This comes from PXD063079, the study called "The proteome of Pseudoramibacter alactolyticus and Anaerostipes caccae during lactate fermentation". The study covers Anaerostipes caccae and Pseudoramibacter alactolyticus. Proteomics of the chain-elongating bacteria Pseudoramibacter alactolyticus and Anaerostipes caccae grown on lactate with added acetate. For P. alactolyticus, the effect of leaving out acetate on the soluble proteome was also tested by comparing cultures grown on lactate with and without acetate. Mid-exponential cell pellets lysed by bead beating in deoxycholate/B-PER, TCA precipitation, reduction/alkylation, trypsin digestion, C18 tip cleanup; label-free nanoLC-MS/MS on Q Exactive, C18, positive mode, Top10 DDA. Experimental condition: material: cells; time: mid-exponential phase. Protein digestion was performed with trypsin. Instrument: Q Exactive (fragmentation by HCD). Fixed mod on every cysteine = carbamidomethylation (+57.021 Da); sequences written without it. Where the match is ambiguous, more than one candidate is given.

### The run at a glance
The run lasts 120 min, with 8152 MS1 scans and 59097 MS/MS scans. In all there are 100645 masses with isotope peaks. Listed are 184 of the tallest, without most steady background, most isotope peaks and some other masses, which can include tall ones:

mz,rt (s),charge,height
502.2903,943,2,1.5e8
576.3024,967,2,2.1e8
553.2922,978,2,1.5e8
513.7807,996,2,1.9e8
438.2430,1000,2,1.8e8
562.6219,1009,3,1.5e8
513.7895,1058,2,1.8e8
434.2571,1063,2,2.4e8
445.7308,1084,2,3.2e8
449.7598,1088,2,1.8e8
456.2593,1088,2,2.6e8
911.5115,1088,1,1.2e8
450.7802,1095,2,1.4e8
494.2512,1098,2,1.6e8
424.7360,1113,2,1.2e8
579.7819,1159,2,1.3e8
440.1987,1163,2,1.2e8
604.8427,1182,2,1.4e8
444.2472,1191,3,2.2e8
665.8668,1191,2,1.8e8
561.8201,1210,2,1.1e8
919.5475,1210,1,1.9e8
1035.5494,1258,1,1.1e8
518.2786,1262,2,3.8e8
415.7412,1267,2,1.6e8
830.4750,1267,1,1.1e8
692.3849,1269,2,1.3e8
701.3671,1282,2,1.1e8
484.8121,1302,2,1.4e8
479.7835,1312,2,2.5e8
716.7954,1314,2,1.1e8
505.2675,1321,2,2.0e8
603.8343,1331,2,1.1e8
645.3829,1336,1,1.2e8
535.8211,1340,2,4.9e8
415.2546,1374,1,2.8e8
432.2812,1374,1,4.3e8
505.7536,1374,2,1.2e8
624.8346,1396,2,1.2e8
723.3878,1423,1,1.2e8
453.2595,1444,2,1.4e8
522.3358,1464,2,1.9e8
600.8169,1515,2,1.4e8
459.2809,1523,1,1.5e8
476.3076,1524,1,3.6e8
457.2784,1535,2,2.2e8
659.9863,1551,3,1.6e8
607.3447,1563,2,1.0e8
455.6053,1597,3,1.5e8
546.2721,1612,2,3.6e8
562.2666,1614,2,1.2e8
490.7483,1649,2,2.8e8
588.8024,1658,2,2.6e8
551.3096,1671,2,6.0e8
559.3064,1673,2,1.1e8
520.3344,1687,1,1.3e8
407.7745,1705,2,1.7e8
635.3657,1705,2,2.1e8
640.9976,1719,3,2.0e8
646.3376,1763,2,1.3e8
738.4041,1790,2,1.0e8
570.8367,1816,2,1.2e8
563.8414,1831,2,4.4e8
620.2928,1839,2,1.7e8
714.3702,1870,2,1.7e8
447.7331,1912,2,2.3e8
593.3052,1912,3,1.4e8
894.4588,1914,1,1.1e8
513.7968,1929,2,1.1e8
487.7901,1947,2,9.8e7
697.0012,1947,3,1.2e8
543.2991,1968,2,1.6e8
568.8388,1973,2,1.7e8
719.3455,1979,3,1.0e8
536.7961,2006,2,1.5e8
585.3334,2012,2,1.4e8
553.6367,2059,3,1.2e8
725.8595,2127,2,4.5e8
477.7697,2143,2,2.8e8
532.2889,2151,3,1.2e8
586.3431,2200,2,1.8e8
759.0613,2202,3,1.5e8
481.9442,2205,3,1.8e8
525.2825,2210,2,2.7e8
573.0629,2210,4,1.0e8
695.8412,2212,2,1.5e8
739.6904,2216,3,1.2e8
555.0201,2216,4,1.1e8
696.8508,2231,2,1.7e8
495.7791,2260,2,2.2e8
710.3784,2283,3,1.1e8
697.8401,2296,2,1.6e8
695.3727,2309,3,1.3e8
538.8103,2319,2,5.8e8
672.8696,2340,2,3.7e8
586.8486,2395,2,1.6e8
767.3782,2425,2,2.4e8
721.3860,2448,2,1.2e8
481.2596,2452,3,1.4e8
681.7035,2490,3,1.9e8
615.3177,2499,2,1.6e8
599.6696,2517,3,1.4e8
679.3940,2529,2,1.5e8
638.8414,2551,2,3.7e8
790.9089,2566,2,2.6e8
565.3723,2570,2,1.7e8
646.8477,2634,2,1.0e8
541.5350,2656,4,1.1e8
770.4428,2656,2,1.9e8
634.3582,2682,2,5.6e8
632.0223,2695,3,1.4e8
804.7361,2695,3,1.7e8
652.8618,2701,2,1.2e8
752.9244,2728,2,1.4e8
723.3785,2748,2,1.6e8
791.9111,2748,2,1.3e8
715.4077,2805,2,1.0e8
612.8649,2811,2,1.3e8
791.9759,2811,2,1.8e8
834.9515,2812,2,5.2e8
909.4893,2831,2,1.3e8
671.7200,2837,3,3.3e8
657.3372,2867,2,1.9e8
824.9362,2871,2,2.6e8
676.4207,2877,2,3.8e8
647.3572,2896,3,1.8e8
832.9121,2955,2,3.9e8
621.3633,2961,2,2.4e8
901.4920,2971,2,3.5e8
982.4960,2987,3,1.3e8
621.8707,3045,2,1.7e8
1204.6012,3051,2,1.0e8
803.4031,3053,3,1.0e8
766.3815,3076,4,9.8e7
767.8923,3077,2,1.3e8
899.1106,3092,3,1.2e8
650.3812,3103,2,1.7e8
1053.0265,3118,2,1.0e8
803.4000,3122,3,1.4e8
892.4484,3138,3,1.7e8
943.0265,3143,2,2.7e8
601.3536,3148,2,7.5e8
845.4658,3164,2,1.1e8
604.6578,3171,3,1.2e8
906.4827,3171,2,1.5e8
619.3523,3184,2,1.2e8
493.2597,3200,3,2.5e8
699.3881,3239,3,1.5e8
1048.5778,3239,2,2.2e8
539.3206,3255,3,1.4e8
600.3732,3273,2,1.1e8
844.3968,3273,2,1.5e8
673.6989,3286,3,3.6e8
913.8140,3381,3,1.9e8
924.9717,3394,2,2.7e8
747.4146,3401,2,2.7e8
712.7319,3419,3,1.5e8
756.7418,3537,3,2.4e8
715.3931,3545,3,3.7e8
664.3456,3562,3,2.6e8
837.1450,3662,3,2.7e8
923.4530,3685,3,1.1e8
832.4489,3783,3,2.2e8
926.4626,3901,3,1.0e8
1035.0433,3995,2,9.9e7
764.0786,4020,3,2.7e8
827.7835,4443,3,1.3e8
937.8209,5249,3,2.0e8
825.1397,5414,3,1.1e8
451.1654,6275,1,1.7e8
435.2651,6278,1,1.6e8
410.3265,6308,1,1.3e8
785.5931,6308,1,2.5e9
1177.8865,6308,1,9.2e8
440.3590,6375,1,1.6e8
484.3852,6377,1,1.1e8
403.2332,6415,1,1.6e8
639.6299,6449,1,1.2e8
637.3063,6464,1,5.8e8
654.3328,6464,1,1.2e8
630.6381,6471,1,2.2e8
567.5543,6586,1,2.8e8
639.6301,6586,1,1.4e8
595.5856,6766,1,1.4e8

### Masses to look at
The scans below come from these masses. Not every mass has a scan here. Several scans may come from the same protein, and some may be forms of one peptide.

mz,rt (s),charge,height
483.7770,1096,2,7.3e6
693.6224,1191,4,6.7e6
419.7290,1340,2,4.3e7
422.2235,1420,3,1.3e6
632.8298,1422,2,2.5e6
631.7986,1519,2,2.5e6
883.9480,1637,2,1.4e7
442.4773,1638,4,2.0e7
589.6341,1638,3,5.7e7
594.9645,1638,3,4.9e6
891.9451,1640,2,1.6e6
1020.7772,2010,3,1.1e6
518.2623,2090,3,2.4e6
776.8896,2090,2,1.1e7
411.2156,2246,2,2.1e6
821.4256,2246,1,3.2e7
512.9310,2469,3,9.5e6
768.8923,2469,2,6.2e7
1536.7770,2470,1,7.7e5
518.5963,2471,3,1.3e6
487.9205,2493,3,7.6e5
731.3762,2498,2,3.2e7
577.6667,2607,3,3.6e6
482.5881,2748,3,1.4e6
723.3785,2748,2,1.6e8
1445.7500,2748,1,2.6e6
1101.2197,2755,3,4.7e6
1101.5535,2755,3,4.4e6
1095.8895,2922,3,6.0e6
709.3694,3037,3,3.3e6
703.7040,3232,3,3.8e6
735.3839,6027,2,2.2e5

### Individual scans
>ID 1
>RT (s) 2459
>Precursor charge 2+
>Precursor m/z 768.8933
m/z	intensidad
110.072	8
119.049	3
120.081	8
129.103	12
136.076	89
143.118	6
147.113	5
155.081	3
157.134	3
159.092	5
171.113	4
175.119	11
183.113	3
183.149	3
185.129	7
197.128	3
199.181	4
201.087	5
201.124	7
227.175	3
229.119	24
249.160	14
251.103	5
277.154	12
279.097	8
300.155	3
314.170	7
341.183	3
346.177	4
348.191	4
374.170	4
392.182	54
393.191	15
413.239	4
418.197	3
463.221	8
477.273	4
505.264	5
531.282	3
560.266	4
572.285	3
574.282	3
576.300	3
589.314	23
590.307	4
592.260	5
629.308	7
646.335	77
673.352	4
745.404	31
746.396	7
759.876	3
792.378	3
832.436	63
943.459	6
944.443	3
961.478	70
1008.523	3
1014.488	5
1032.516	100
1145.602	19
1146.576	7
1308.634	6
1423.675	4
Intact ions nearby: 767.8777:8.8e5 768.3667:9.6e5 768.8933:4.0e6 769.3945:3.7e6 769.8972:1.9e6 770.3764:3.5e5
Best hit: LDYLAESVGPVSMR
Reliability: 0.99
Protein: Glycolate oxidase, subunit GlcD (ANACAC_01345, B0MCQ3, Anaerostipes caccae)
Explained peaks:
- y10, 1032.52
- Imm-Y, 136.08
- y6, 646.34
- y9, 961.48
- y8, 832.44
- b3, 392.18
- y7, 745.40
- b2, 229.12
- y5, 589.31
- y11, 1145.60
- y3, 393.19
- YL-CO internal, 249.16
- YL internal, 277.15
- y1, 175.12
- DYLA internal, 463.22
- DY internal, 279.10
- LA internal, 185.13
- y6-NH3, 629.31
- a2, 201.12
- LAE internal, 314.17
- DY-CO internal, 251.10
- b4, 505.26
- AE internal, 201.09
- a4, 477.27
- YLA internal, 348.19
- b3-H2O, 374.17
- y9-NH3, 944.44
- b5, 576.30
- SVGP internal, 341.18
- GP internal, 155.08
- b7, 792.38
- LA-CO internal, 157.13
- PV internal, 197.13
- y5-NH3, 572.29

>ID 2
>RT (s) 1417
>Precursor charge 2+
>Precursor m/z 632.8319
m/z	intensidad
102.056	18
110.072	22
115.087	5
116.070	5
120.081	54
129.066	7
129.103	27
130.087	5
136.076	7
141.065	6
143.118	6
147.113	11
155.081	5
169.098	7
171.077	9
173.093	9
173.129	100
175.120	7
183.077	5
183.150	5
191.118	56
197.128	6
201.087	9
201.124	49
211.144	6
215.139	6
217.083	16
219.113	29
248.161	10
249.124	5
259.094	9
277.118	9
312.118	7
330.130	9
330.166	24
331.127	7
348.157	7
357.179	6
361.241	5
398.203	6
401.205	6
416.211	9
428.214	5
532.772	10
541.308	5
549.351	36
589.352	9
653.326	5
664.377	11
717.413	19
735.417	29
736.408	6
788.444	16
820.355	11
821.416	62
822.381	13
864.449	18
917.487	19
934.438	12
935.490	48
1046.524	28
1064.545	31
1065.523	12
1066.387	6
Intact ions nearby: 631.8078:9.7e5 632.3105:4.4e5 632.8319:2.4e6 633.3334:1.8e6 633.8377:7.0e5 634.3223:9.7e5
Best hit: SLEAEADFRVK
Reliability: 0.99
Protein: Glycolate oxidase, subunit GlcD (ANACAC_01345, B0MCQ3, Anaerostipes caccae)
Explained peaks:
- a2, 173.13
- Imm-F, 120.08
- b2, 201.12
- y8, 935.49
- y4, 549.35
- y9, 1064.55
- y6, 735.42
- y9-H2O, 1046.52
- y1-H2O, 129.10
- b3, 330.17
- y6-H2O, 717.41
- y8-H2O, 917.49
- y7, 864.45
- Imm-E, 102.06
- y1, 147.11
- y5, 664.38
- y9²⁺, 532.77
- EA-CO internal, 173.09
- EAE internal, 330.13
- EA internal, 201.09
- EAE-H2O internal, 312.12
- b4, 401.21
- y1-NH3, 130.09
- EA-H2O internal, 183.08

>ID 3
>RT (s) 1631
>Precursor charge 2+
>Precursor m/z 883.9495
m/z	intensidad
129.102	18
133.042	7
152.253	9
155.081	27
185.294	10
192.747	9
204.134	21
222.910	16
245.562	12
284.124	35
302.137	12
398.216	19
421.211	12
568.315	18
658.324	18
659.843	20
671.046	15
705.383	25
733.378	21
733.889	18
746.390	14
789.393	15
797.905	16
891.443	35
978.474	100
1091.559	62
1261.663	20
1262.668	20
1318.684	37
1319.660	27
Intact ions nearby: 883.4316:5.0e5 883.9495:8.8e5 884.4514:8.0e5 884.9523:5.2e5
Best hit: ATEFGGLISGEHGIGHGK
Reliability: 0.99
Protein: Glycolate oxidase, subunit GlcD (ANACAC_01345, B0MCQ3, Anaerostipes caccae)
Explained peaks:
- y10, 978.47
- y11, 1091.56
- y14, 1318.68
- y9, 891.44
- b3-H2O, 284.12
- b2-H2O, 155.08
- y7, 705.38
- y2, 204.13
- y15²⁺, 733.38
- y13 13C, 1262.67
- y14²⁺, 659.84
- y13, 1261.66
- y4, 398.22
- y6, 568.32
- y1-H2O, 129.10
- b7-H2O, 658.32
- y16²⁺, 797.91
- y16-NH3²⁺, 789.39
- b3, 302.14

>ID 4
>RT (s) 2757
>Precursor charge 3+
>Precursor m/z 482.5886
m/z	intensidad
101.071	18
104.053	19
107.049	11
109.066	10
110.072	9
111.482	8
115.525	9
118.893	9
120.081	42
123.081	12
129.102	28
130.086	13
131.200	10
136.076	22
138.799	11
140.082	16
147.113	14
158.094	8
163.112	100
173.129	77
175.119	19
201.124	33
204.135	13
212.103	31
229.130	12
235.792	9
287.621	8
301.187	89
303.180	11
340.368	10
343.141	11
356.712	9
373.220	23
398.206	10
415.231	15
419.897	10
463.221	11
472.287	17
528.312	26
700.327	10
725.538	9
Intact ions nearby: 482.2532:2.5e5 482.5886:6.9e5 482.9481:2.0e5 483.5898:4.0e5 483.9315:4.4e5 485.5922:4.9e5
Best hit: TVFDPNMILNPGK
Reliability: 0.99
Protein: Glycolate oxidase, subunit GlcD (ANACAC_01345, B0MCQ3, Anaerostipes caccae)
Explained peaks:
- y3, 301.19
- a2, 173.13
- Imm-F, 120.08
- b2, 201.12
- PN internal, 212.10
- y1-H2O, 129.10
- y5, 528.31
- Imm-M, 104.05
- y4, 415.23
- y1, 147.11
- y1-NH3, 130.09
- y2, 204.14
- b4, 463.22
- y4-NH3, 398.21

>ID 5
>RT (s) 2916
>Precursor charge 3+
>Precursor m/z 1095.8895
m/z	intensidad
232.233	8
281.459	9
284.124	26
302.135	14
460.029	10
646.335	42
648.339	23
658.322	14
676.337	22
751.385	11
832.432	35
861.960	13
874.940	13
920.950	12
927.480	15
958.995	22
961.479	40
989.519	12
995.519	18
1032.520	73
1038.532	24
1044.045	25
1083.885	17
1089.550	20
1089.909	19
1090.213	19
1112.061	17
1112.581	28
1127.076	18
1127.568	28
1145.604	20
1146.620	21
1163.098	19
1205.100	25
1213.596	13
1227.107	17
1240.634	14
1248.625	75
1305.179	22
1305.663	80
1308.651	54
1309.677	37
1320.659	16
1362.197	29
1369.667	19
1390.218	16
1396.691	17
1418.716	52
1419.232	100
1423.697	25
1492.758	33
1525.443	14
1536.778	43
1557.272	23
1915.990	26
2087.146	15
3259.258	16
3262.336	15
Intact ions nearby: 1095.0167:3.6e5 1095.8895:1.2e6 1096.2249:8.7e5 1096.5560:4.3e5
Best hit: ATEFGGLISGEHGIGHGKLDYLAESVGPVSMR via the M+1 peak
Reliability: 0.99
Protein: Glycolate oxidase, subunit GlcD (ANACAC_01345, B0MCQ3, Anaerostipes caccae)
Explained peaks:
- y24²⁺, 1248.63
- y10, 1032.52
- y12, 1308.65
- y28²⁺, 1418.72
- y14, 1536.78
- y6, 646.34
- y9, 961.48
- y8, 832.43
- y11-H2O, 1127.57
- y18, 1915.99
- b3-H2O, 284.12
- y13, 1423.70
- y23²⁺, 1205.10
- a7, 648.34
- y25²⁺, 1305.18
- b7, 676.34
- precursor-H2O³⁺, 1089.55
- y11, 1145.60
- b14, 1369.67
- b22²⁺, 1127.08
- b24²⁺, 1227.11
- y21²⁺, 1112.06
- y27²⁺, 1390.22
- b7-H2O, 658.32
- b3, 302.14
- b18²⁺, 874.94

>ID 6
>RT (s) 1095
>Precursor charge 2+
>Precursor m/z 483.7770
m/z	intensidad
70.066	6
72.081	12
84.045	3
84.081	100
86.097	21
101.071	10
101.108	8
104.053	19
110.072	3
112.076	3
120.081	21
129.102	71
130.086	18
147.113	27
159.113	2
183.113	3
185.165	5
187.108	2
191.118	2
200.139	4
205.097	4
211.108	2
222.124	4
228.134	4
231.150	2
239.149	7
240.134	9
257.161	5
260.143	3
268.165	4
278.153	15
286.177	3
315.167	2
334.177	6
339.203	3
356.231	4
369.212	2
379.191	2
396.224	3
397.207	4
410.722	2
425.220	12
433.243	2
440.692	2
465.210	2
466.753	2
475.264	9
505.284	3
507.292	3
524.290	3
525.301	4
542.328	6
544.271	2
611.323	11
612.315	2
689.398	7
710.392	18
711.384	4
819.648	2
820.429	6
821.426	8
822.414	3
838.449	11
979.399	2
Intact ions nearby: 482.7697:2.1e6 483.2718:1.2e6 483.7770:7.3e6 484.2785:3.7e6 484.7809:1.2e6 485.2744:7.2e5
Best hit: KQVSVFMK
Reliability: 0.99
Protein: Glycolate oxidase, subunit GlcD (ANACAC_01345, B0MCQ3, Anaerostipes caccae)
Explained peaks:
- Imm-K-NH3, 84.08
- y1-H2O, 129.10
- y1, 147.11
- Imm-F, 120.08
- Imm-M, 104.05
- y6, 710.39
- y1-NH3, 130.09
- y2, 278.15
- Imm-V, 72.08
- y3, 425.22
- y7, 838.45
- y5, 611.32
- Imm-Q, 101.07
- b2-NH3, 240.13
- precursor-NH3²⁺, 475.26
- y7-NH3, 821.43
- a1, 101.11
- b2-H2O, 239.15
- b6, 689.40
- b7, 820.43
- SVF internal, 334.18
- b5, 542.33
- b2, 257.16
- b5-NH3, 525.30
- QV internal, 228.13
- b3, 356.23
- VSV-H2O internal, 268.17
- QV-CO internal, 200.14
- VSV internal, 286.18
- b3-NH3, 339.20
- y2-H2O, 260.14
- y4, 524.29
- Imm-Q-NH3, 84.05
- VSVF internal, 433.24
- QVS internal, 315.17
- VS internal, 187.11
- b7²⁺, 410.72
- VS-CO internal, 159.11

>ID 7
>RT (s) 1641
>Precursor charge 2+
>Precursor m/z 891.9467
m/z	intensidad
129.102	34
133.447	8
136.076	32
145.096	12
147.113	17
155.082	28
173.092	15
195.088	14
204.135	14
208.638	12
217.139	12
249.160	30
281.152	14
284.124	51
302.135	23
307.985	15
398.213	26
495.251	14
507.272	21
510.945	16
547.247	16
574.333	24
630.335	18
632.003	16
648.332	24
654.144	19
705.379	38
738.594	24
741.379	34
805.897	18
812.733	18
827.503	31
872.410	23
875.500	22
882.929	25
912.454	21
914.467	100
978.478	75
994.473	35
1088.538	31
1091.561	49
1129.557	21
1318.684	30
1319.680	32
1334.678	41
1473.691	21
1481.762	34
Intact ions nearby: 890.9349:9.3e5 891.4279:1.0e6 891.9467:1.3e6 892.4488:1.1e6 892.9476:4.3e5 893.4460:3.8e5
Best hit: no reliable match

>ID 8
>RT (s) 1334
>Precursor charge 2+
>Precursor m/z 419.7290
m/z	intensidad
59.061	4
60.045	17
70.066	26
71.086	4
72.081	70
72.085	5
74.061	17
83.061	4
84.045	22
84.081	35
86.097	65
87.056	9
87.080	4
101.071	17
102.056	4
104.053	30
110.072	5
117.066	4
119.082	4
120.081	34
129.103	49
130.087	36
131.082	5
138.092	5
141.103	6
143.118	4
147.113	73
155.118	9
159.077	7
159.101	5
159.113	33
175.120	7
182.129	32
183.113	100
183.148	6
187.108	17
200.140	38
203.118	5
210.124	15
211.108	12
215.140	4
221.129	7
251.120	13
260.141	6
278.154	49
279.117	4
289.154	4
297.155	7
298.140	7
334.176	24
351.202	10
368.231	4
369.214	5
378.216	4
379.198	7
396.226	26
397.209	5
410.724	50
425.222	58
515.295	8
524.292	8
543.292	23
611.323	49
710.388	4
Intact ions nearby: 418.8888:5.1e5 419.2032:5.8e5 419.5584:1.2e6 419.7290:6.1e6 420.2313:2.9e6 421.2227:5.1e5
Relative to scan 6, this peptide measures about 128.10 Da lighter. The peaks in common include scan 6's y1, y2, y3, y4, y5 and y6.
Best hit: QVSVFMK
Reliability: 0.99
Protein: Glycolate oxidase, subunit GlcD (ANACAC_01345, B0MCQ3, Anaerostipes caccae)
Explained peaks:
- y1, 147.11
- Imm-V, 72.08
- y3, 425.22
- precursor-H2O²⁺, 410.72
- y1-H2O, 129.10
- y5, 611.32
- y2, 278.15
- a2, 200.14
- y1-NH3, 130.09
- Imm-K-NH3, 84.08
- Imm-F, 120.08
- VS-CO internal, 159.11
- Imm-M, 104.05
- b4-H2O, 396.23
- SVF internal, 334.18
- b5-H2O, 543.29
- Imm-Q-NH3, 84.05
- Imm-S, 60.05
- a1, 101.07
- VS internal, 187.11
- b2-H2O, 210.12
- FM-CO internal, 251.12
- b2-NH3, 211.11
- y4, 524.29
- b3-H2O, 297.16
- b3-NH3, 298.14
- y2-H2O, 260.14
- b4-NH3, 397.21
- y6, 710.39
- FM internal, 279.12

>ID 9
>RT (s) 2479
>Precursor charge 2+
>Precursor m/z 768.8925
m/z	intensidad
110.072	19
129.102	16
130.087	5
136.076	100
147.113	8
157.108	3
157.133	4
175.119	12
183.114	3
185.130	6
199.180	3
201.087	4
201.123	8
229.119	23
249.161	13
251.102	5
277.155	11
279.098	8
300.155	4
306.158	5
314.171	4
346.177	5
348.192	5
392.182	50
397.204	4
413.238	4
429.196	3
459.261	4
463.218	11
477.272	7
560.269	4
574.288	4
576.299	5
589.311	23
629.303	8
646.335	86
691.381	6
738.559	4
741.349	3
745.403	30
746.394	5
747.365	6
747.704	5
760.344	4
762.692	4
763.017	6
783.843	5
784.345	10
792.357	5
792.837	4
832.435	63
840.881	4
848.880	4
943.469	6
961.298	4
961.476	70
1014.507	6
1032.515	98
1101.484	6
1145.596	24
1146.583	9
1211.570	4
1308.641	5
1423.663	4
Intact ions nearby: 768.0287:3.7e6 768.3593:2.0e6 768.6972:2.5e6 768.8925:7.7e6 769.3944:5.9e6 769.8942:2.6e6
The same precursor as scan 1 and at about the same time. Shared peaks include that scan's y1, y5, y6, y7, y8, y9, y10 and y11.
Best hit: LDYLAESVGPVSMR
Reliability: 0.99
Protein: Glycolate oxidase, subunit GlcD (ANACAC_01345, B0MCQ3, Anaerostipes caccae)
Explained peaks:
- Imm-Y, 136.08
- y10, 1032.52
- y6, 646.34
- y9, 961.48
- y8, 832.44
- b3, 392.18
- y7, 745.40
- y11, 1145.60
- b2, 229.12
- y5, 589.31
- YL-CO internal, 249.16
- y1, 175.12
- DYLA internal, 463.22
- YL internal, 277.16
- DY internal, 279.10
- a2, 201.12
- y6-NH3, 629.30
- LA internal, 185.13
- y9-H2O, 943.47
- y10-H2O, 1014.51
- YLA internal, 348.19
- b5, 576.30
- DY-CO internal, 251.10
- y2, 306.16
- LAE internal, 314.17
- AE internal, 201.09
- LA-CO internal, 157.13
- y1-H2O, 157.11

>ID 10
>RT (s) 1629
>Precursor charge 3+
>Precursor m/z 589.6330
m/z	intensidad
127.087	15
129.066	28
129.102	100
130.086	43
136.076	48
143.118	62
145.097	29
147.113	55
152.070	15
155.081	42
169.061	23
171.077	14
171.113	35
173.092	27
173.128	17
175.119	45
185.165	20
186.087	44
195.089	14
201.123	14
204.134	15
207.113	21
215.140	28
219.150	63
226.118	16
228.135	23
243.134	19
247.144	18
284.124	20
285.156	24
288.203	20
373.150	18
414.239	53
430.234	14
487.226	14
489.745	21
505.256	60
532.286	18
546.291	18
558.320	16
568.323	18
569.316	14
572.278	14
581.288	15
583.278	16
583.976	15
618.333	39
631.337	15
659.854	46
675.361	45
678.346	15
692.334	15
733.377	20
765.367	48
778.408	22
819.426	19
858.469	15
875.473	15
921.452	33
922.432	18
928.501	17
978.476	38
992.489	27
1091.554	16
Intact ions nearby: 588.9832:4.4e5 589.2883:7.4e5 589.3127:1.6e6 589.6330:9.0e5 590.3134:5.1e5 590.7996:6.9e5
Same neutral mass as scan 3, at another charge and at about the same time. Recurring here: scan 3's y2, y6, y10, y11, y14²⁺ and y15²⁺.
Best hit: ATEFGGLISGEHGIGHGK
Reliability: 0.98
Protein: Glycolate oxidase, subunit GlcD (ANACAC_01345, B0MCQ3, Anaerostipes caccae)
Explained peaks:
- y1-H2O, 129.10
- y1, 147.11
- y14²⁺, 659.85
- y1-NH3, 130.09
- b2-H2O, 155.08
- y10, 978.48
- a2, 145.10
- b2, 173.09
- GGL internal, 228.14
- y10²⁺, 489.75
- y15²⁺, 733.38
- b3-H2O, 284.12
- y6, 568.32
- y11²⁺, 546.29
- y11, 1091.55
- y13²⁺, 631.34
- y2, 204.13

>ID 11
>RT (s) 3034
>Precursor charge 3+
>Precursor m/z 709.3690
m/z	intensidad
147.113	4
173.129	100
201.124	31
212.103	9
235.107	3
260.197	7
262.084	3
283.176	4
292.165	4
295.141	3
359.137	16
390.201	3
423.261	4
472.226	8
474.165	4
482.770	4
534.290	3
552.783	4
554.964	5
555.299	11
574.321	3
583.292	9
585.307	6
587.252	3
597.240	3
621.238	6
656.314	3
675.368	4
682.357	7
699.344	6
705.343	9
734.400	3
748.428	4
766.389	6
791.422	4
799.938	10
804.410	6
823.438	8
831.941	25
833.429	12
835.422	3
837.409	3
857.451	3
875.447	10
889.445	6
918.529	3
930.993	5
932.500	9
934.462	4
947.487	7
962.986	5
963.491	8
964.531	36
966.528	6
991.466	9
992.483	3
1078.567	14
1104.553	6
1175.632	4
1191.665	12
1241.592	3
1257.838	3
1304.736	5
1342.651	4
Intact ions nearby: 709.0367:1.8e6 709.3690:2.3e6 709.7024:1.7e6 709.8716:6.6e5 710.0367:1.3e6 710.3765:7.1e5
Best hit: TVFDPNM[+15.9949]ILNPGKVCYKL via the M+1 peak
Reliability: 0.90
Not ruled out: TVFDP[+15.9949]NMILNPGKVCYKL via the M+1 peak, 0.10
Protein: Glycolate oxidase, subunit GlcD (ANACAC_01345, B0MCQ3, Anaerostipes caccae)
Explained peaks, taking the likeliest candidate:
- a2, 173.13
- y8, 964.53
- b2, 201.12
- y14²⁺, 831.94
- PNM[+15.9949] internal, 359.14
- y9, 1078.57
- y10, 1191.67
- y14-CH4SO²⁺, 799.94
- PGKVCY internal, 705.34
- PN internal, 212.10
- y4, 583.29
- y16²⁺ 13C, 963.49
- PNM[+15.9949]I internal, 472.23
- y14-NH3²⁺, 823.44
- y5, 682.36
- y2, 260.20
- y8-NH3, 947.49
- PNM[+15.9949]IL internal, 585.31
- y15²⁺, 889.45
- y11, 1304.74
- y16²⁺, 962.99
- y16-CH4SO²⁺, 930.99
- y8²⁺, 482.77
- y3, 423.26
- DPNM[+15.9949] internal, 474.17
- PGK internal, 283.18
- YK internal, 292.17
- y15-CH4SO²⁺, 857.45
- b6-H2O, 656.31
- NM[+15.9949] internal, 262.08
- b11-NH3, 1241.59

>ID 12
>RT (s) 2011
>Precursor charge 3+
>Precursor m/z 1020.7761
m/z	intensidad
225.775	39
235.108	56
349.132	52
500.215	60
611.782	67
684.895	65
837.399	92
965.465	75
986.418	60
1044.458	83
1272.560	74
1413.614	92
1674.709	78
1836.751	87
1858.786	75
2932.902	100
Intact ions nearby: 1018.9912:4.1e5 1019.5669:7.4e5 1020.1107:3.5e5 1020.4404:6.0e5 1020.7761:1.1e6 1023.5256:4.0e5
Best hit: SFGHAGDGNLH[+15.9949]IYTCSNDMQEEEFRK via the M+2 peak
Reliability: 0.40
Not ruled out: SFGH[+15.9949]AGDGNLHIYTCSNDMQEEEFRK via the M+2 peak, 0.15; none of these, 0.45
Protein: Glycolate oxidase, subunit GlcD (ANACAC_01345, B0MCQ3, Anaerostipes caccae), if the peptide is right
Explained peaks, taking the likeliest candidate:
- y6, 837.40
- y14, 1836.75
- y7, 965.47
- b12²⁺, 611.78
- b5, 500.22
- b2, 235.11

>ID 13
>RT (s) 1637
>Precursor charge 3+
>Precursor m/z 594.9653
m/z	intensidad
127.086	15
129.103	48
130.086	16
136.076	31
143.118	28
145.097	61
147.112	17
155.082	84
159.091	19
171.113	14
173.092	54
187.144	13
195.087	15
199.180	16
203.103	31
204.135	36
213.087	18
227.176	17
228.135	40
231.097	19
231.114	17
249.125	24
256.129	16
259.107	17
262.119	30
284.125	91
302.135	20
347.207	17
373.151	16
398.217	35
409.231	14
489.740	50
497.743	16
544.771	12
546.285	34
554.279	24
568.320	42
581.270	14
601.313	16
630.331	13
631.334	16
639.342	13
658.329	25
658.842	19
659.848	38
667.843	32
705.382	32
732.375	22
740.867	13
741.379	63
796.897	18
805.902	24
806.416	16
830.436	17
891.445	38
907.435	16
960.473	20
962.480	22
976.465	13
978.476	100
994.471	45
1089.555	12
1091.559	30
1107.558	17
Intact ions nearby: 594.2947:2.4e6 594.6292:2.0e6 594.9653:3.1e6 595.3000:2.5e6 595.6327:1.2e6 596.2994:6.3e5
Best hit: unassigned

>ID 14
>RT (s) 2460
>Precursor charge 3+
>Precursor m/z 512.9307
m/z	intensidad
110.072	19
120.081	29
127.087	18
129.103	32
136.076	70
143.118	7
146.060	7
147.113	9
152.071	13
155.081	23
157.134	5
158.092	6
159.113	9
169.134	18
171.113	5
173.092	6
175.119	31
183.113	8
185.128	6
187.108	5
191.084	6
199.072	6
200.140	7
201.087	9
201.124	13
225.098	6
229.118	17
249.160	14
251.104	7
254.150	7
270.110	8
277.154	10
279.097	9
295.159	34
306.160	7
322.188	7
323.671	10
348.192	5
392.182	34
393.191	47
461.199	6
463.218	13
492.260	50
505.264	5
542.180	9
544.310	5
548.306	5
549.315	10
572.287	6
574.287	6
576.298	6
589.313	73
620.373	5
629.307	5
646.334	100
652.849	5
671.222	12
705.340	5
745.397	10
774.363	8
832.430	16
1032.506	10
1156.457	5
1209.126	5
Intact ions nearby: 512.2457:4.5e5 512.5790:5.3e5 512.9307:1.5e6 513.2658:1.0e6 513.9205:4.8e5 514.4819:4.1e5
Same neutral mass as scan 9, in a different charge state and at about the same time. Shared peaks include scan 9's b5, y1, y2, y5, y6, y7, y8 and y10.
Best hit: LDYLAESVGPVSMR
Reliability: 0.99
Protein: Glycolate oxidase, subunit GlcD (ANACAC_01345, B0MCQ3, Anaerostipes caccae)
Explained peaks:
- y6, 646.33
- y5, 589.31
- Imm-Y, 136.08
- y4, 492.26
- y3, 393.19
- b3, 392.18
- y5²⁺, 295.16
- y1, 175.12
- GP internal, 155.08
- GP-CO internal, 127.09
- b2, 229.12
- y8, 832.43
- YL-CO internal, 249.16
- a2, 201.12
- DYLA internal, 463.22
- y7, 745.40
- YL internal, 277.15
- y10, 1032.51
- y6²⁺, 323.67
- SV-CO internal, 159.11
- DY internal, 279.10
- AE internal, 201.09
- b7-H2O, 774.36
- VGP internal, 254.15
- DY-CO internal, 251.10
- y2, 306.16
- b5, 576.30
- LA internal, 185.13
- AE-CO internal, 173.09
- y5-NH3, 572.29
- y1-NH3, 158.09
- LA-CO internal, 157.13
- y6-NH3, 629.31
- b6, 705.34
- YLA internal, 348.19
- a5, 548.31
- SV internal, 187.11
- b4, 505.26

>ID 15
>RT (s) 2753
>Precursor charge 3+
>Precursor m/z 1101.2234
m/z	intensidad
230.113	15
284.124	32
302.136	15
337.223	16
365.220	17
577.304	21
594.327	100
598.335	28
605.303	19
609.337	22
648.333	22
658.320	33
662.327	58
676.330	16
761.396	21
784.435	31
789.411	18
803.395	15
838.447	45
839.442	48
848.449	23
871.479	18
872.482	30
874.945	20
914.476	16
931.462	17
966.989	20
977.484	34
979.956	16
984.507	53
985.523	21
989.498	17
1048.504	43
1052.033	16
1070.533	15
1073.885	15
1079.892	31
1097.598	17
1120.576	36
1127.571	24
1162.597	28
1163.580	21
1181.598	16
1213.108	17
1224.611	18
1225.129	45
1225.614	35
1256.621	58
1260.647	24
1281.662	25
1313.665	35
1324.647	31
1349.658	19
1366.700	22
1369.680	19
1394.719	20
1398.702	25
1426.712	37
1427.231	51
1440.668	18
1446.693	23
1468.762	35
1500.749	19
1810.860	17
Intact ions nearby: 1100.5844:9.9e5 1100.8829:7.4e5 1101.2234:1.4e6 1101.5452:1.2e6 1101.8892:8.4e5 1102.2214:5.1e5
Best hit: ATEFGGLISGEHGIGHGKLDYLAESVGPVSM[+15.9949]R via the M+1 peak
Reliability: 0.85
Not ruled out: ATEFGGLISGEHGIGHGKLDYLAESVGP[+15.9949]VSMR via the M+1 peak, 0.05
Protein: Glycolate oxidase, subunit GlcD (ANACAC_01345, B0MCQ3, Anaerostipes caccae)
Explained peaks, taking the likeliest candidate:
- y6, 662.33
- y24²⁺, 1256.62
- y10-CH4SO, 984.51
- y10, 1048.50
- b15, 1426.71
- y9, 977.48
- b7-H2O, 658.32
- b3-H2O, 284.12
- y12, 1324.65
- y8-CH4SO, 784.44
- b23²⁺, 1162.60
- y6-CH4SO, 598.34
- a15, 1398.70
- a7, 648.33
- y7, 761.40
- b18²⁺, 874.95
- b14, 1369.68
- y5, 605.30
- b8, 789.41
- y11-CH4SO, 1097.60
- y23²⁺, 1213.11
- b7, 676.33
- b21²⁺, 1070.53
- b3, 302.14

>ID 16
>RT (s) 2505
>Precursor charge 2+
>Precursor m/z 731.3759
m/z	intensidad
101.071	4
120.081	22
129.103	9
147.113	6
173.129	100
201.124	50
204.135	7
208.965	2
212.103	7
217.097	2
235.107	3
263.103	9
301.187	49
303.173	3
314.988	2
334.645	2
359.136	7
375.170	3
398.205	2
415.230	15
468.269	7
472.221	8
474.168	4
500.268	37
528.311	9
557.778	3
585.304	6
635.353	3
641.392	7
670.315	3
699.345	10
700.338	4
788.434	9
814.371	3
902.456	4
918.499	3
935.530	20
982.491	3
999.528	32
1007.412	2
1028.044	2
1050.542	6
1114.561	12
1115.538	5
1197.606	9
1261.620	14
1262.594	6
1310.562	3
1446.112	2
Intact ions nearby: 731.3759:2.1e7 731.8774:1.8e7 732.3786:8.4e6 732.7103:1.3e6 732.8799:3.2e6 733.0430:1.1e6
Compared with scan 4, this peptide measures about 15.99 Da heavier. The peaks in common include scan 4's b2, y1, y2, y3, y4 and y5.
Best hit: TVFDPNM[+15.9949]ILNPGK
Reliability: 0.99
Protein: Glycolate oxidase, subunit GlcD (ANACAC_01345, B0MCQ3, Anaerostipes caccae)
Explained peaks:
- a2, 173.13
- b2, 201.12
- y3, 301.19
- y9²⁺, 500.27
- y9, 999.53
- Imm-F, 120.08
- y9-CH4SO, 935.53
- y4, 415.23
- y11, 1261.62
- y10, 1114.56
- PNM[+15.9949]ILN internal, 699.35
- y7, 788.43
- y5, 528.31
- y1-H2O, 129.10
- FD internal, 263.10
- PNM[+15.9949]I internal, 472.22
- PN internal, 212.10
- y2, 204.14
- y9-CH4SO²⁺, 468.27
- y6, 641.39
- PNM[+15.9949] internal, 359.14
- y1, 147.11
- PNM[+15.9949]IL internal, 585.30
- DPNM[+15.9949] internal, 474.17
- NM[+15.9949]I internal, 375.17
- y9-NH3, 982.49
- FD-CO internal, 235.11
- y10²⁺, 557.78
- y4-NH3, 398.21

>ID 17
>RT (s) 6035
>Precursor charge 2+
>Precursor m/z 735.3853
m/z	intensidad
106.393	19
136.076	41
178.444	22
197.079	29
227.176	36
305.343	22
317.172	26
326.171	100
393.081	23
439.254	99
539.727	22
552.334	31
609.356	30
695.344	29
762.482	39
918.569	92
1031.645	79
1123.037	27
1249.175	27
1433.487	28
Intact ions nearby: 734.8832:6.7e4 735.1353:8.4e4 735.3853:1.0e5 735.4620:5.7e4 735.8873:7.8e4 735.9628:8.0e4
Best hit: none found

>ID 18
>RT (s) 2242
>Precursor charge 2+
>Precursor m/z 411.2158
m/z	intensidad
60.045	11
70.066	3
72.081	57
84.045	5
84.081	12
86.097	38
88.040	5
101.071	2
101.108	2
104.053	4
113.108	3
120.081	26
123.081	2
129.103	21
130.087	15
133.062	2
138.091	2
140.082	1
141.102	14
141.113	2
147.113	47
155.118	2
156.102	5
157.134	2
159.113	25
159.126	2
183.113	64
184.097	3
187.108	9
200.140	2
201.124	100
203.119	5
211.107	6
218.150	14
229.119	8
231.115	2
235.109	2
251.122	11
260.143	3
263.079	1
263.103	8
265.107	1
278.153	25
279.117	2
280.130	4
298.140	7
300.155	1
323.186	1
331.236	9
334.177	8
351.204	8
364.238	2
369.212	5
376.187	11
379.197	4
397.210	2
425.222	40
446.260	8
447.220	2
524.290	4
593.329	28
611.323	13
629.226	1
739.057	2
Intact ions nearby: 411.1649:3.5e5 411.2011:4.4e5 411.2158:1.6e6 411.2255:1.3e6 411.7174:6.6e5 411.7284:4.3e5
Compared with scan 8, this peptide measures about 17.03 Da lighter. Shared peaks include scan 8's y1, y2, y3, y4 and y5.
Best hit: [-17.0265]-QVSVFMK
Reliability: 0.99
Protein: Glycolate oxidase, subunit GlcD (ANACAC_01345, B0MCQ3, Anaerostipes caccae)
Explained peaks:
- a2, 183.11
- Imm-V, 72.08
- y1, 147.11
- y3, 425.22
- Imm-F, 120.08
- VS-CO internal, 159.11
- y2, 278.15
- y1-H2O, 129.10
- y1-NH3, 130.09
- y5, 611.32
- Imm-K-NH3, 84.08
- FM-CO internal, 251.12
- Imm-S, 60.05
- VS internal, 187.11
- SVF internal, 334.18
- b3, 298.14
- b2, 211.11
- a1, 84.05
- a4, 369.21
- y4, 524.29
- b4-H2O, 379.20
- Imm-M, 104.05
- b3-H2O, 280.13
- y2-H2O, 260.14
- FM internal, 279.12
- Imm-Q, 101.07
- b4, 397.21
- Imm-K, 101.11
Further peaks fit a co-eluting peptide: DIFDLAK, charge 2, m/z 411.23; its peaks: y2 218.15, b2 229.12, y3 331.24, b3 376.19, y4 446.26, y5 593.33

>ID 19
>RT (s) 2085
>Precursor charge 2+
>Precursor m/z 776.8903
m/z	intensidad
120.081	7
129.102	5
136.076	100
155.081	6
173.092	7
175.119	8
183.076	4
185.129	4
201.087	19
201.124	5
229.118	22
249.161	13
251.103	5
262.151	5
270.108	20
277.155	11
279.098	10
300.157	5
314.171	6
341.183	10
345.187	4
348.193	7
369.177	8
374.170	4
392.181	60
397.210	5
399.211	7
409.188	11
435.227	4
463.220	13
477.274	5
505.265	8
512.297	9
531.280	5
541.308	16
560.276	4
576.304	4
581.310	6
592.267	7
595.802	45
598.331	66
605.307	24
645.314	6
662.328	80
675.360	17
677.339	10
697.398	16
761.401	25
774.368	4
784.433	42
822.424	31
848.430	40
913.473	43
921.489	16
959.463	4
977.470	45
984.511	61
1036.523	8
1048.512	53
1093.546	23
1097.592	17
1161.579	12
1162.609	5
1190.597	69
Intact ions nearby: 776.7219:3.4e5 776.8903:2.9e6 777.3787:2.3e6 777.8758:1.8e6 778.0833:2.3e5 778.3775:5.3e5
Against scan 1, the neutral mass is about 15.99 Da heavier. Shared peaks include that scan's b2, b3, b4, b5 and y1. Moved by the same mass: scan 1's y3 to 409.19, y5 to 605.31, y6 to 662.33, y7 to 761.40, y8 to 848.43.
Best hit: LDYLAESVGPVSM[+15.9949]R
Reliability: 0.99
Protein: Glycolate oxidase, subunit GlcD (ANACAC_01345, B0MCQ3, Anaerostipes caccae)
Explained peaks:
- Imm-Y, 136.08
- y6, 662.33
- y6-CH4SO, 598.33
- y10-CH4SO, 984.51
- b3, 392.18
- y10, 1048.51
- y9, 977.47
- y9-CH4SO, 913.47
- y8-CH4SO, 784.43
- y8, 848.43
- y7, 761.40
- y5, 605.31
- b2, 229.12
- AE internal, 201.09
- y11-CH4SO, 1097.59
- y5-CH4SO, 541.31
- y7-CH4SO, 697.40
- DYLA internal, 463.22
- YL-CO internal, 249.16
- y3, 409.19
- YL internal, 277.16
- DY internal, 279.10
- SVGP internal, 341.18
- b4, 505.27
- y1, 175.12
- AE-CO internal, 173.09
- YLA internal, 348.19
- LAE internal, 314.17
- GP internal, 155.08
- a2, 201.12
- DY-CO internal, 251.10
- b3-H2O, 374.17
- y9-H2O, 959.46
- b5, 576.30
- b7-H2O, 774.37
- LA internal, 185.13
- AE-H2O internal, 183.08
- y3-CH4SO, 345.19

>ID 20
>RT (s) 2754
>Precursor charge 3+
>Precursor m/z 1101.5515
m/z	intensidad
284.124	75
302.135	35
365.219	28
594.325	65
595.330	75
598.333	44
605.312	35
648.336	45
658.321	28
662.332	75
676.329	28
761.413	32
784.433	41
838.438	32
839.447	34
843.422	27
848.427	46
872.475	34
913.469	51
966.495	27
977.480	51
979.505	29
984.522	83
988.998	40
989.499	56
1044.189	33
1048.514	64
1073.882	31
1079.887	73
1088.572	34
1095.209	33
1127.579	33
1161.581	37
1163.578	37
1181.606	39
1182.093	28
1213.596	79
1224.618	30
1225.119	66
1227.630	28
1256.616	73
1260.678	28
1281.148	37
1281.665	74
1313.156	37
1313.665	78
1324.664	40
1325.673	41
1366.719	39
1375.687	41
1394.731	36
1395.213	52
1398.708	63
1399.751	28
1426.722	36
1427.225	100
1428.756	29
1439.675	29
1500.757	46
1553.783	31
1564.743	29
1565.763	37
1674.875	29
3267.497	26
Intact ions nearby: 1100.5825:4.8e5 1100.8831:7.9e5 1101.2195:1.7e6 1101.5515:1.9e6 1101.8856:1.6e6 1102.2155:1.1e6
Best hit: ATEFGGLISGEHGIGHGKLDYLAESVGPVSM[+15.9949]R via the M+2 peak
Reliability: 0.85
Not ruled out: ATEFGGLISGEHGIGHGKLDYLAESVGP[+15.9949]VSMR via the M+2 peak, 0.05
Protein: Glycolate oxidase, subunit GlcD (ANACAC_01345, B0MCQ3, Anaerostipes caccae)
Explained peaks, taking the likeliest candidate:
- y25²⁺ 13C, 1313.67
- b3-H2O, 284.12
- y6, 662.33
- y24²⁺, 1256.62
- y24-CH4SO²⁺ 13C, 1225.12
- y10, 1048.51
- a15, 1398.71
- b20²⁺ 13C, 989.50
- y9, 977.48
- y8, 848.43
- a7, 648.34
- y6-CH4SO, 598.33
- y12 13C, 1325.67
- y13-CH4SO, 1375.69
- y8-CH4SO, 784.43
- b20²⁺, 989.00
- y12, 1324.66
- y25²⁺, 1313.16
- y11, 1161.58
- b15, 1426.72
- b3, 302.14
- y5, 605.31
- precursor-NH3³⁺, 1095.21
- y24-CH4SO²⁺, 1224.62
- y13, 1439.68
- b7, 676.33
- b7-H2O, 658.32
- y18²⁺, 966.50

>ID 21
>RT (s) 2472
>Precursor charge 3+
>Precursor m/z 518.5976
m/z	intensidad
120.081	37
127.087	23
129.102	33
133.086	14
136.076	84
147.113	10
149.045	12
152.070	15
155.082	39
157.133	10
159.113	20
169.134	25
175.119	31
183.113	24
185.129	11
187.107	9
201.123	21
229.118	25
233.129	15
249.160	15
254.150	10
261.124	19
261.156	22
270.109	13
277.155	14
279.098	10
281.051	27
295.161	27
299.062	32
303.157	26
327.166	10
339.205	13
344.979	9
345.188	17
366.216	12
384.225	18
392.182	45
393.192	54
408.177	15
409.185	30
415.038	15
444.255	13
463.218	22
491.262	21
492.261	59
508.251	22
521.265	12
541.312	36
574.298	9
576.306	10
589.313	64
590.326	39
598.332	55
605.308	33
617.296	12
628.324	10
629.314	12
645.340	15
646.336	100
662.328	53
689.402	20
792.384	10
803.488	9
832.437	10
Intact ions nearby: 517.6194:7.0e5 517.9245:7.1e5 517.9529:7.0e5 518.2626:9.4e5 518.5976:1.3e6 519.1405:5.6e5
Best hit: LDYLAESVGPVSM[+15.9949]R via the M+1 peak
Reliability: 0.75
Not ruled out: LDYLAESVGP[+15.9949]VSMR via the M+1 peak, 0.25
Protein: Glycolate oxidase, subunit GlcD (ANACAC_01345, B0MCQ3, Anaerostipes caccae)
Explained peaks, taking the likeliest candidate:
- Imm-Y, 136.08
- y6-CH4SO, 598.33
- y6, 662.33
- b3, 392.18
- y5-CH4SO, 541.31
- y5, 605.31
- y1, 175.12
- y3, 409.19
- y5²⁺, 303.16
- b2, 229.12
- DYLA internal, 463.22
- y4, 508.25
- a2, 201.12
- y3-CH4SO, 345.19
- y4-CH4SO, 444.26
- b7, 792.38
- VGP internal, 254.15
- b5, 576.31

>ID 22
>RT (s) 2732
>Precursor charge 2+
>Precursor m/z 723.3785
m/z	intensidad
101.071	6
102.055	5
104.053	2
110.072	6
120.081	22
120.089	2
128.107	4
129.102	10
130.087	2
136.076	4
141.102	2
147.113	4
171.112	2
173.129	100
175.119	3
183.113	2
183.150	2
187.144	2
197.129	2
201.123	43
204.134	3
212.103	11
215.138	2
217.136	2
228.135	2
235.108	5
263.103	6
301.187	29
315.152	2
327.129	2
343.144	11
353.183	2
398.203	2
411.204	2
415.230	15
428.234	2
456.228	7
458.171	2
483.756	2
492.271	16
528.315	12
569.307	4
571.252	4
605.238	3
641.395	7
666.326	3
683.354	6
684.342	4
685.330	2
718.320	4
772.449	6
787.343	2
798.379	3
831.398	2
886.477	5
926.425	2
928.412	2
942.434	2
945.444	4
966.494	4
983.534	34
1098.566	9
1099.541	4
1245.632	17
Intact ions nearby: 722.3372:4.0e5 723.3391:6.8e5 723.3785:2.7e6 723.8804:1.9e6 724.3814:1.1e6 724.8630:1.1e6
The same neutral mass as scan 4, at another charge and at about the same time. Shared peaks include that scan's b2, y1, y2, y3, y4 and y5.
Best hit: TVFDPNMILNPGK
Reliability: 0.99
Protein: Glycolate oxidase, subunit GlcD (ANACAC_01345, B0MCQ3, Anaerostipes caccae)
Explained peaks:
- a2, 173.13
- b2, 201.12
- y9, 983.53
- y3, 301.19
- Imm-F, 120.08
- y11, 1245.63
- y9²⁺, 492.27
- y4, 415.23
- y5, 528.32
- PNM internal, 343.14
- PN internal, 212.10
- y1-H2O, 129.10
- y10, 1098.57
- PNMI internal, 456.23
- y6, 641.40
- FD internal, 263.10
- PNMILN internal, 683.35
- y8, 886.48
- FD-CO internal, 235.11
- PNMIL internal, 569.31
- y1, 147.11
- y2, 204.13
- y9-NH3²⁺, 483.76
- Imm-M, 104.05
- y1-NH3, 130.09
- DPNM internal, 458.17
- y4-NH3, 398.20
- LN internal, 228.14
- DPN internal, 327.13
- b2-H2O, 183.11
- b7-H2O, 787.34

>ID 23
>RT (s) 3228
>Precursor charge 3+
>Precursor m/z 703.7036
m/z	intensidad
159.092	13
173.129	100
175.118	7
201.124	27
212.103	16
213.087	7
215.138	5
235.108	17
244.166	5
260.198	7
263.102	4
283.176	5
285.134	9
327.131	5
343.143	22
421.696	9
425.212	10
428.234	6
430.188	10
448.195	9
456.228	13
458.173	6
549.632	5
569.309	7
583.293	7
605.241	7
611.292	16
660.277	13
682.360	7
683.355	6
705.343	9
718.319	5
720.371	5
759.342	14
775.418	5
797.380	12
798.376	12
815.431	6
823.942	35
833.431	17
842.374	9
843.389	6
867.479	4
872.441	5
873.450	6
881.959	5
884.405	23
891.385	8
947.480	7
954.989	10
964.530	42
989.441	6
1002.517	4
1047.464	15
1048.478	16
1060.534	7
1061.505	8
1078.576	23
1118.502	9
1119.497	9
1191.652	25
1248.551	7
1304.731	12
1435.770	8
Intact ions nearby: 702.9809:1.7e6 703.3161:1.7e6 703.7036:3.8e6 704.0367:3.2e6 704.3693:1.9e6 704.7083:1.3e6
Relative to scan 4, this peptide measures about 663.35 Da heavier. The peaks in common include scan 4's b2. Moved by the same mass: that scan's y2 to 867.48 (y7 here), y3 to 964.53 (y8 here), y4 to 1078.58 (y9 here), y5 to 1191.65 (y10 here).
Best hit: TVFDPNMILNPGKVCYKL
Reliability: 0.99
Protein: Glycolate oxidase, subunit GlcD (ANACAC_01345, B0MCQ3, Anaerostipes caccae)
Explained peaks:
- a2, 173.13
- y8, 964.53
- y14²⁺, 823.94
- b2, 201.12
- y10, 1191.65
- y9, 1078.58
- PNM internal, 343.14
- FD-CO internal, 235.11
- PN internal, 212.10
- PNMI internal, 456.23
- y11, 1304.73
- y16²⁺, 954.99
- PGKVCY internal, 705.34
- y12, 1435.77
- PNMIL internal, 569.31
- y4, 583.29
- y5, 682.36
- DP internal, 213.09
- y2, 260.20
- DPNM internal, 458.17
- PNMILN internal, 683.36
- y14-NH3²⁺, 815.43
- DPN internal, 327.13
- y15-H2O²⁺, 872.44
- PGK internal, 283.18
- y13²⁺, 775.42
- y7, 867.48
- FD internal, 263.10

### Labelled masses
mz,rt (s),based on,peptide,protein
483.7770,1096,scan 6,KQVSVFMK,"Glycolate oxidase, subunit GlcD (B0MCQ3)"
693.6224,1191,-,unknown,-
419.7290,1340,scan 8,QVSVFMK,"Glycolate oxidase, subunit GlcD (B0MCQ3)"
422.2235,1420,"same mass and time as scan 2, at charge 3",SLEAEADFRVK,"Glycolate oxidase, subunit GlcD (B0MCQ3)"
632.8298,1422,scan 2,SLEAEADFRVK,"Glycolate oxidase, subunit GlcD (B0MCQ3)"
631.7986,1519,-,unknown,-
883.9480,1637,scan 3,ATEFGGLISGEHGIGHGK,"Glycolate oxidase, subunit GlcD (B0MCQ3)"
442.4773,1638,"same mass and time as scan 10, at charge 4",ATEFGGLISGEHGIGHGK,"Glycolate oxidase, subunit GlcD (B0MCQ3)"
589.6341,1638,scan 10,ATEFGGLISGEHGIGHGK,"Glycolate oxidase, subunit GlcD (B0MCQ3)"
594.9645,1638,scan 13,unknown,-
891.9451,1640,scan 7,unknown,-
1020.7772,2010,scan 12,SFGHAGDGNLH[+15.9949]IYTCSNDMQEEEFRK via the M+2 peak (only a guess),"Glycolate oxidase, subunit GlcD (B0MCQ3), if the peptide is right"
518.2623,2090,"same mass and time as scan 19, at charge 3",LDYLAESVGPVSM[+15.9949]R,"Glycolate oxidase, subunit GlcD (B0MCQ3)"
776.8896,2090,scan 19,LDYLAESVGPVSM[+15.9949]R,"Glycolate oxidase, subunit GlcD (B0MCQ3)"
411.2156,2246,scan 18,[-17.0265]-QVSVFMK,"Glycolate oxidase, subunit GlcD (B0MCQ3)"
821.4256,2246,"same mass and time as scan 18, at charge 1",[-17.0265]-QVSVFMK,"Glycolate oxidase, subunit GlcD (B0MCQ3)"
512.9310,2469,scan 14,LDYLAESVGPVSMR,"Glycolate oxidase, subunit GlcD (B0MCQ3)"
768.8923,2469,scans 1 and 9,LDYLAESVGPVSMR,"Glycolate oxidase, subunit GlcD (B0MCQ3)"
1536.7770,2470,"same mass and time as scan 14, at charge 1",LDYLAESVGPVSMR,"Glycolate oxidase, subunit GlcD (B0MCQ3)"
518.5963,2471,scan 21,LDYLAESVGPVSM[+15.9949]R via the M+1 peak (site uncertain),"Glycolate oxidase, subunit GlcD (B0MCQ3)"
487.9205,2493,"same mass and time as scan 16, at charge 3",TVFDPNM[+15.9949]ILNPGK,"Glycolate oxidase, subunit GlcD (B0MCQ3)"
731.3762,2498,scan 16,TVFDPNM[+15.9949]ILNPGK,"Glycolate oxidase, subunit GlcD (B0MCQ3)"
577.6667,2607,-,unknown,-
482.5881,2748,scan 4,TVFDPNMILNPGK,"Glycolate oxidase, subunit GlcD (B0MCQ3)"
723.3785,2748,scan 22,TVFDPNMILNPGK,"Glycolate oxidase, subunit GlcD (B0MCQ3)"
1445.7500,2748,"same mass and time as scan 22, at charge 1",TVFDPNMILNPGK,"Glycolate oxidase, subunit GlcD (B0MCQ3)"
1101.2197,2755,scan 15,ATEFGGLISGEHGIGHGKLDYLAESVGPVSM[+15.9949]R via the M+1 peak (site uncertain),"Glycolate oxidase, subunit GlcD (B0MCQ3)"
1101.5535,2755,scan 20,ATEFGGLISGEHGIGHGKLDYLAESVGPVSM[+15.9949]R via the M+2 peak (site uncertain),"Glycolate oxidase, subunit GlcD (B0MCQ3)"
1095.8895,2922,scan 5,ATEFGGLISGEHGIGHGKLDYLAESVGPVSMR via the M+1 peak,"Glycolate oxidase, subunit GlcD (B0MCQ3)"
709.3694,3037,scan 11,TVFDPNM[+15.9949]ILNPGKVCYKL via the M+1 peak (site uncertain),"Glycolate oxidase, subunit GlcD (B0MCQ3)"
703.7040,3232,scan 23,TVFDPNMILNPGKVCYKL,"Glycolate oxidase, subunit GlcD (B0MCQ3)"
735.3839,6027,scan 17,unknown,-

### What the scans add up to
- Scans 1, 2, 3, 4, 5, 6, 8, 9, 10, 11, 14, 15, 16, 18, 19, 20, 21, 22 and 23: 8 peptides of Glycolate oxidase, subunit GlcD (ANACAC_01345, B0MCQ3, Anaerostipes caccae). These scans cover residues 371-381, 407-414, 420-451 and 458-475 of its 475 residues. Scan 12 may belong here too.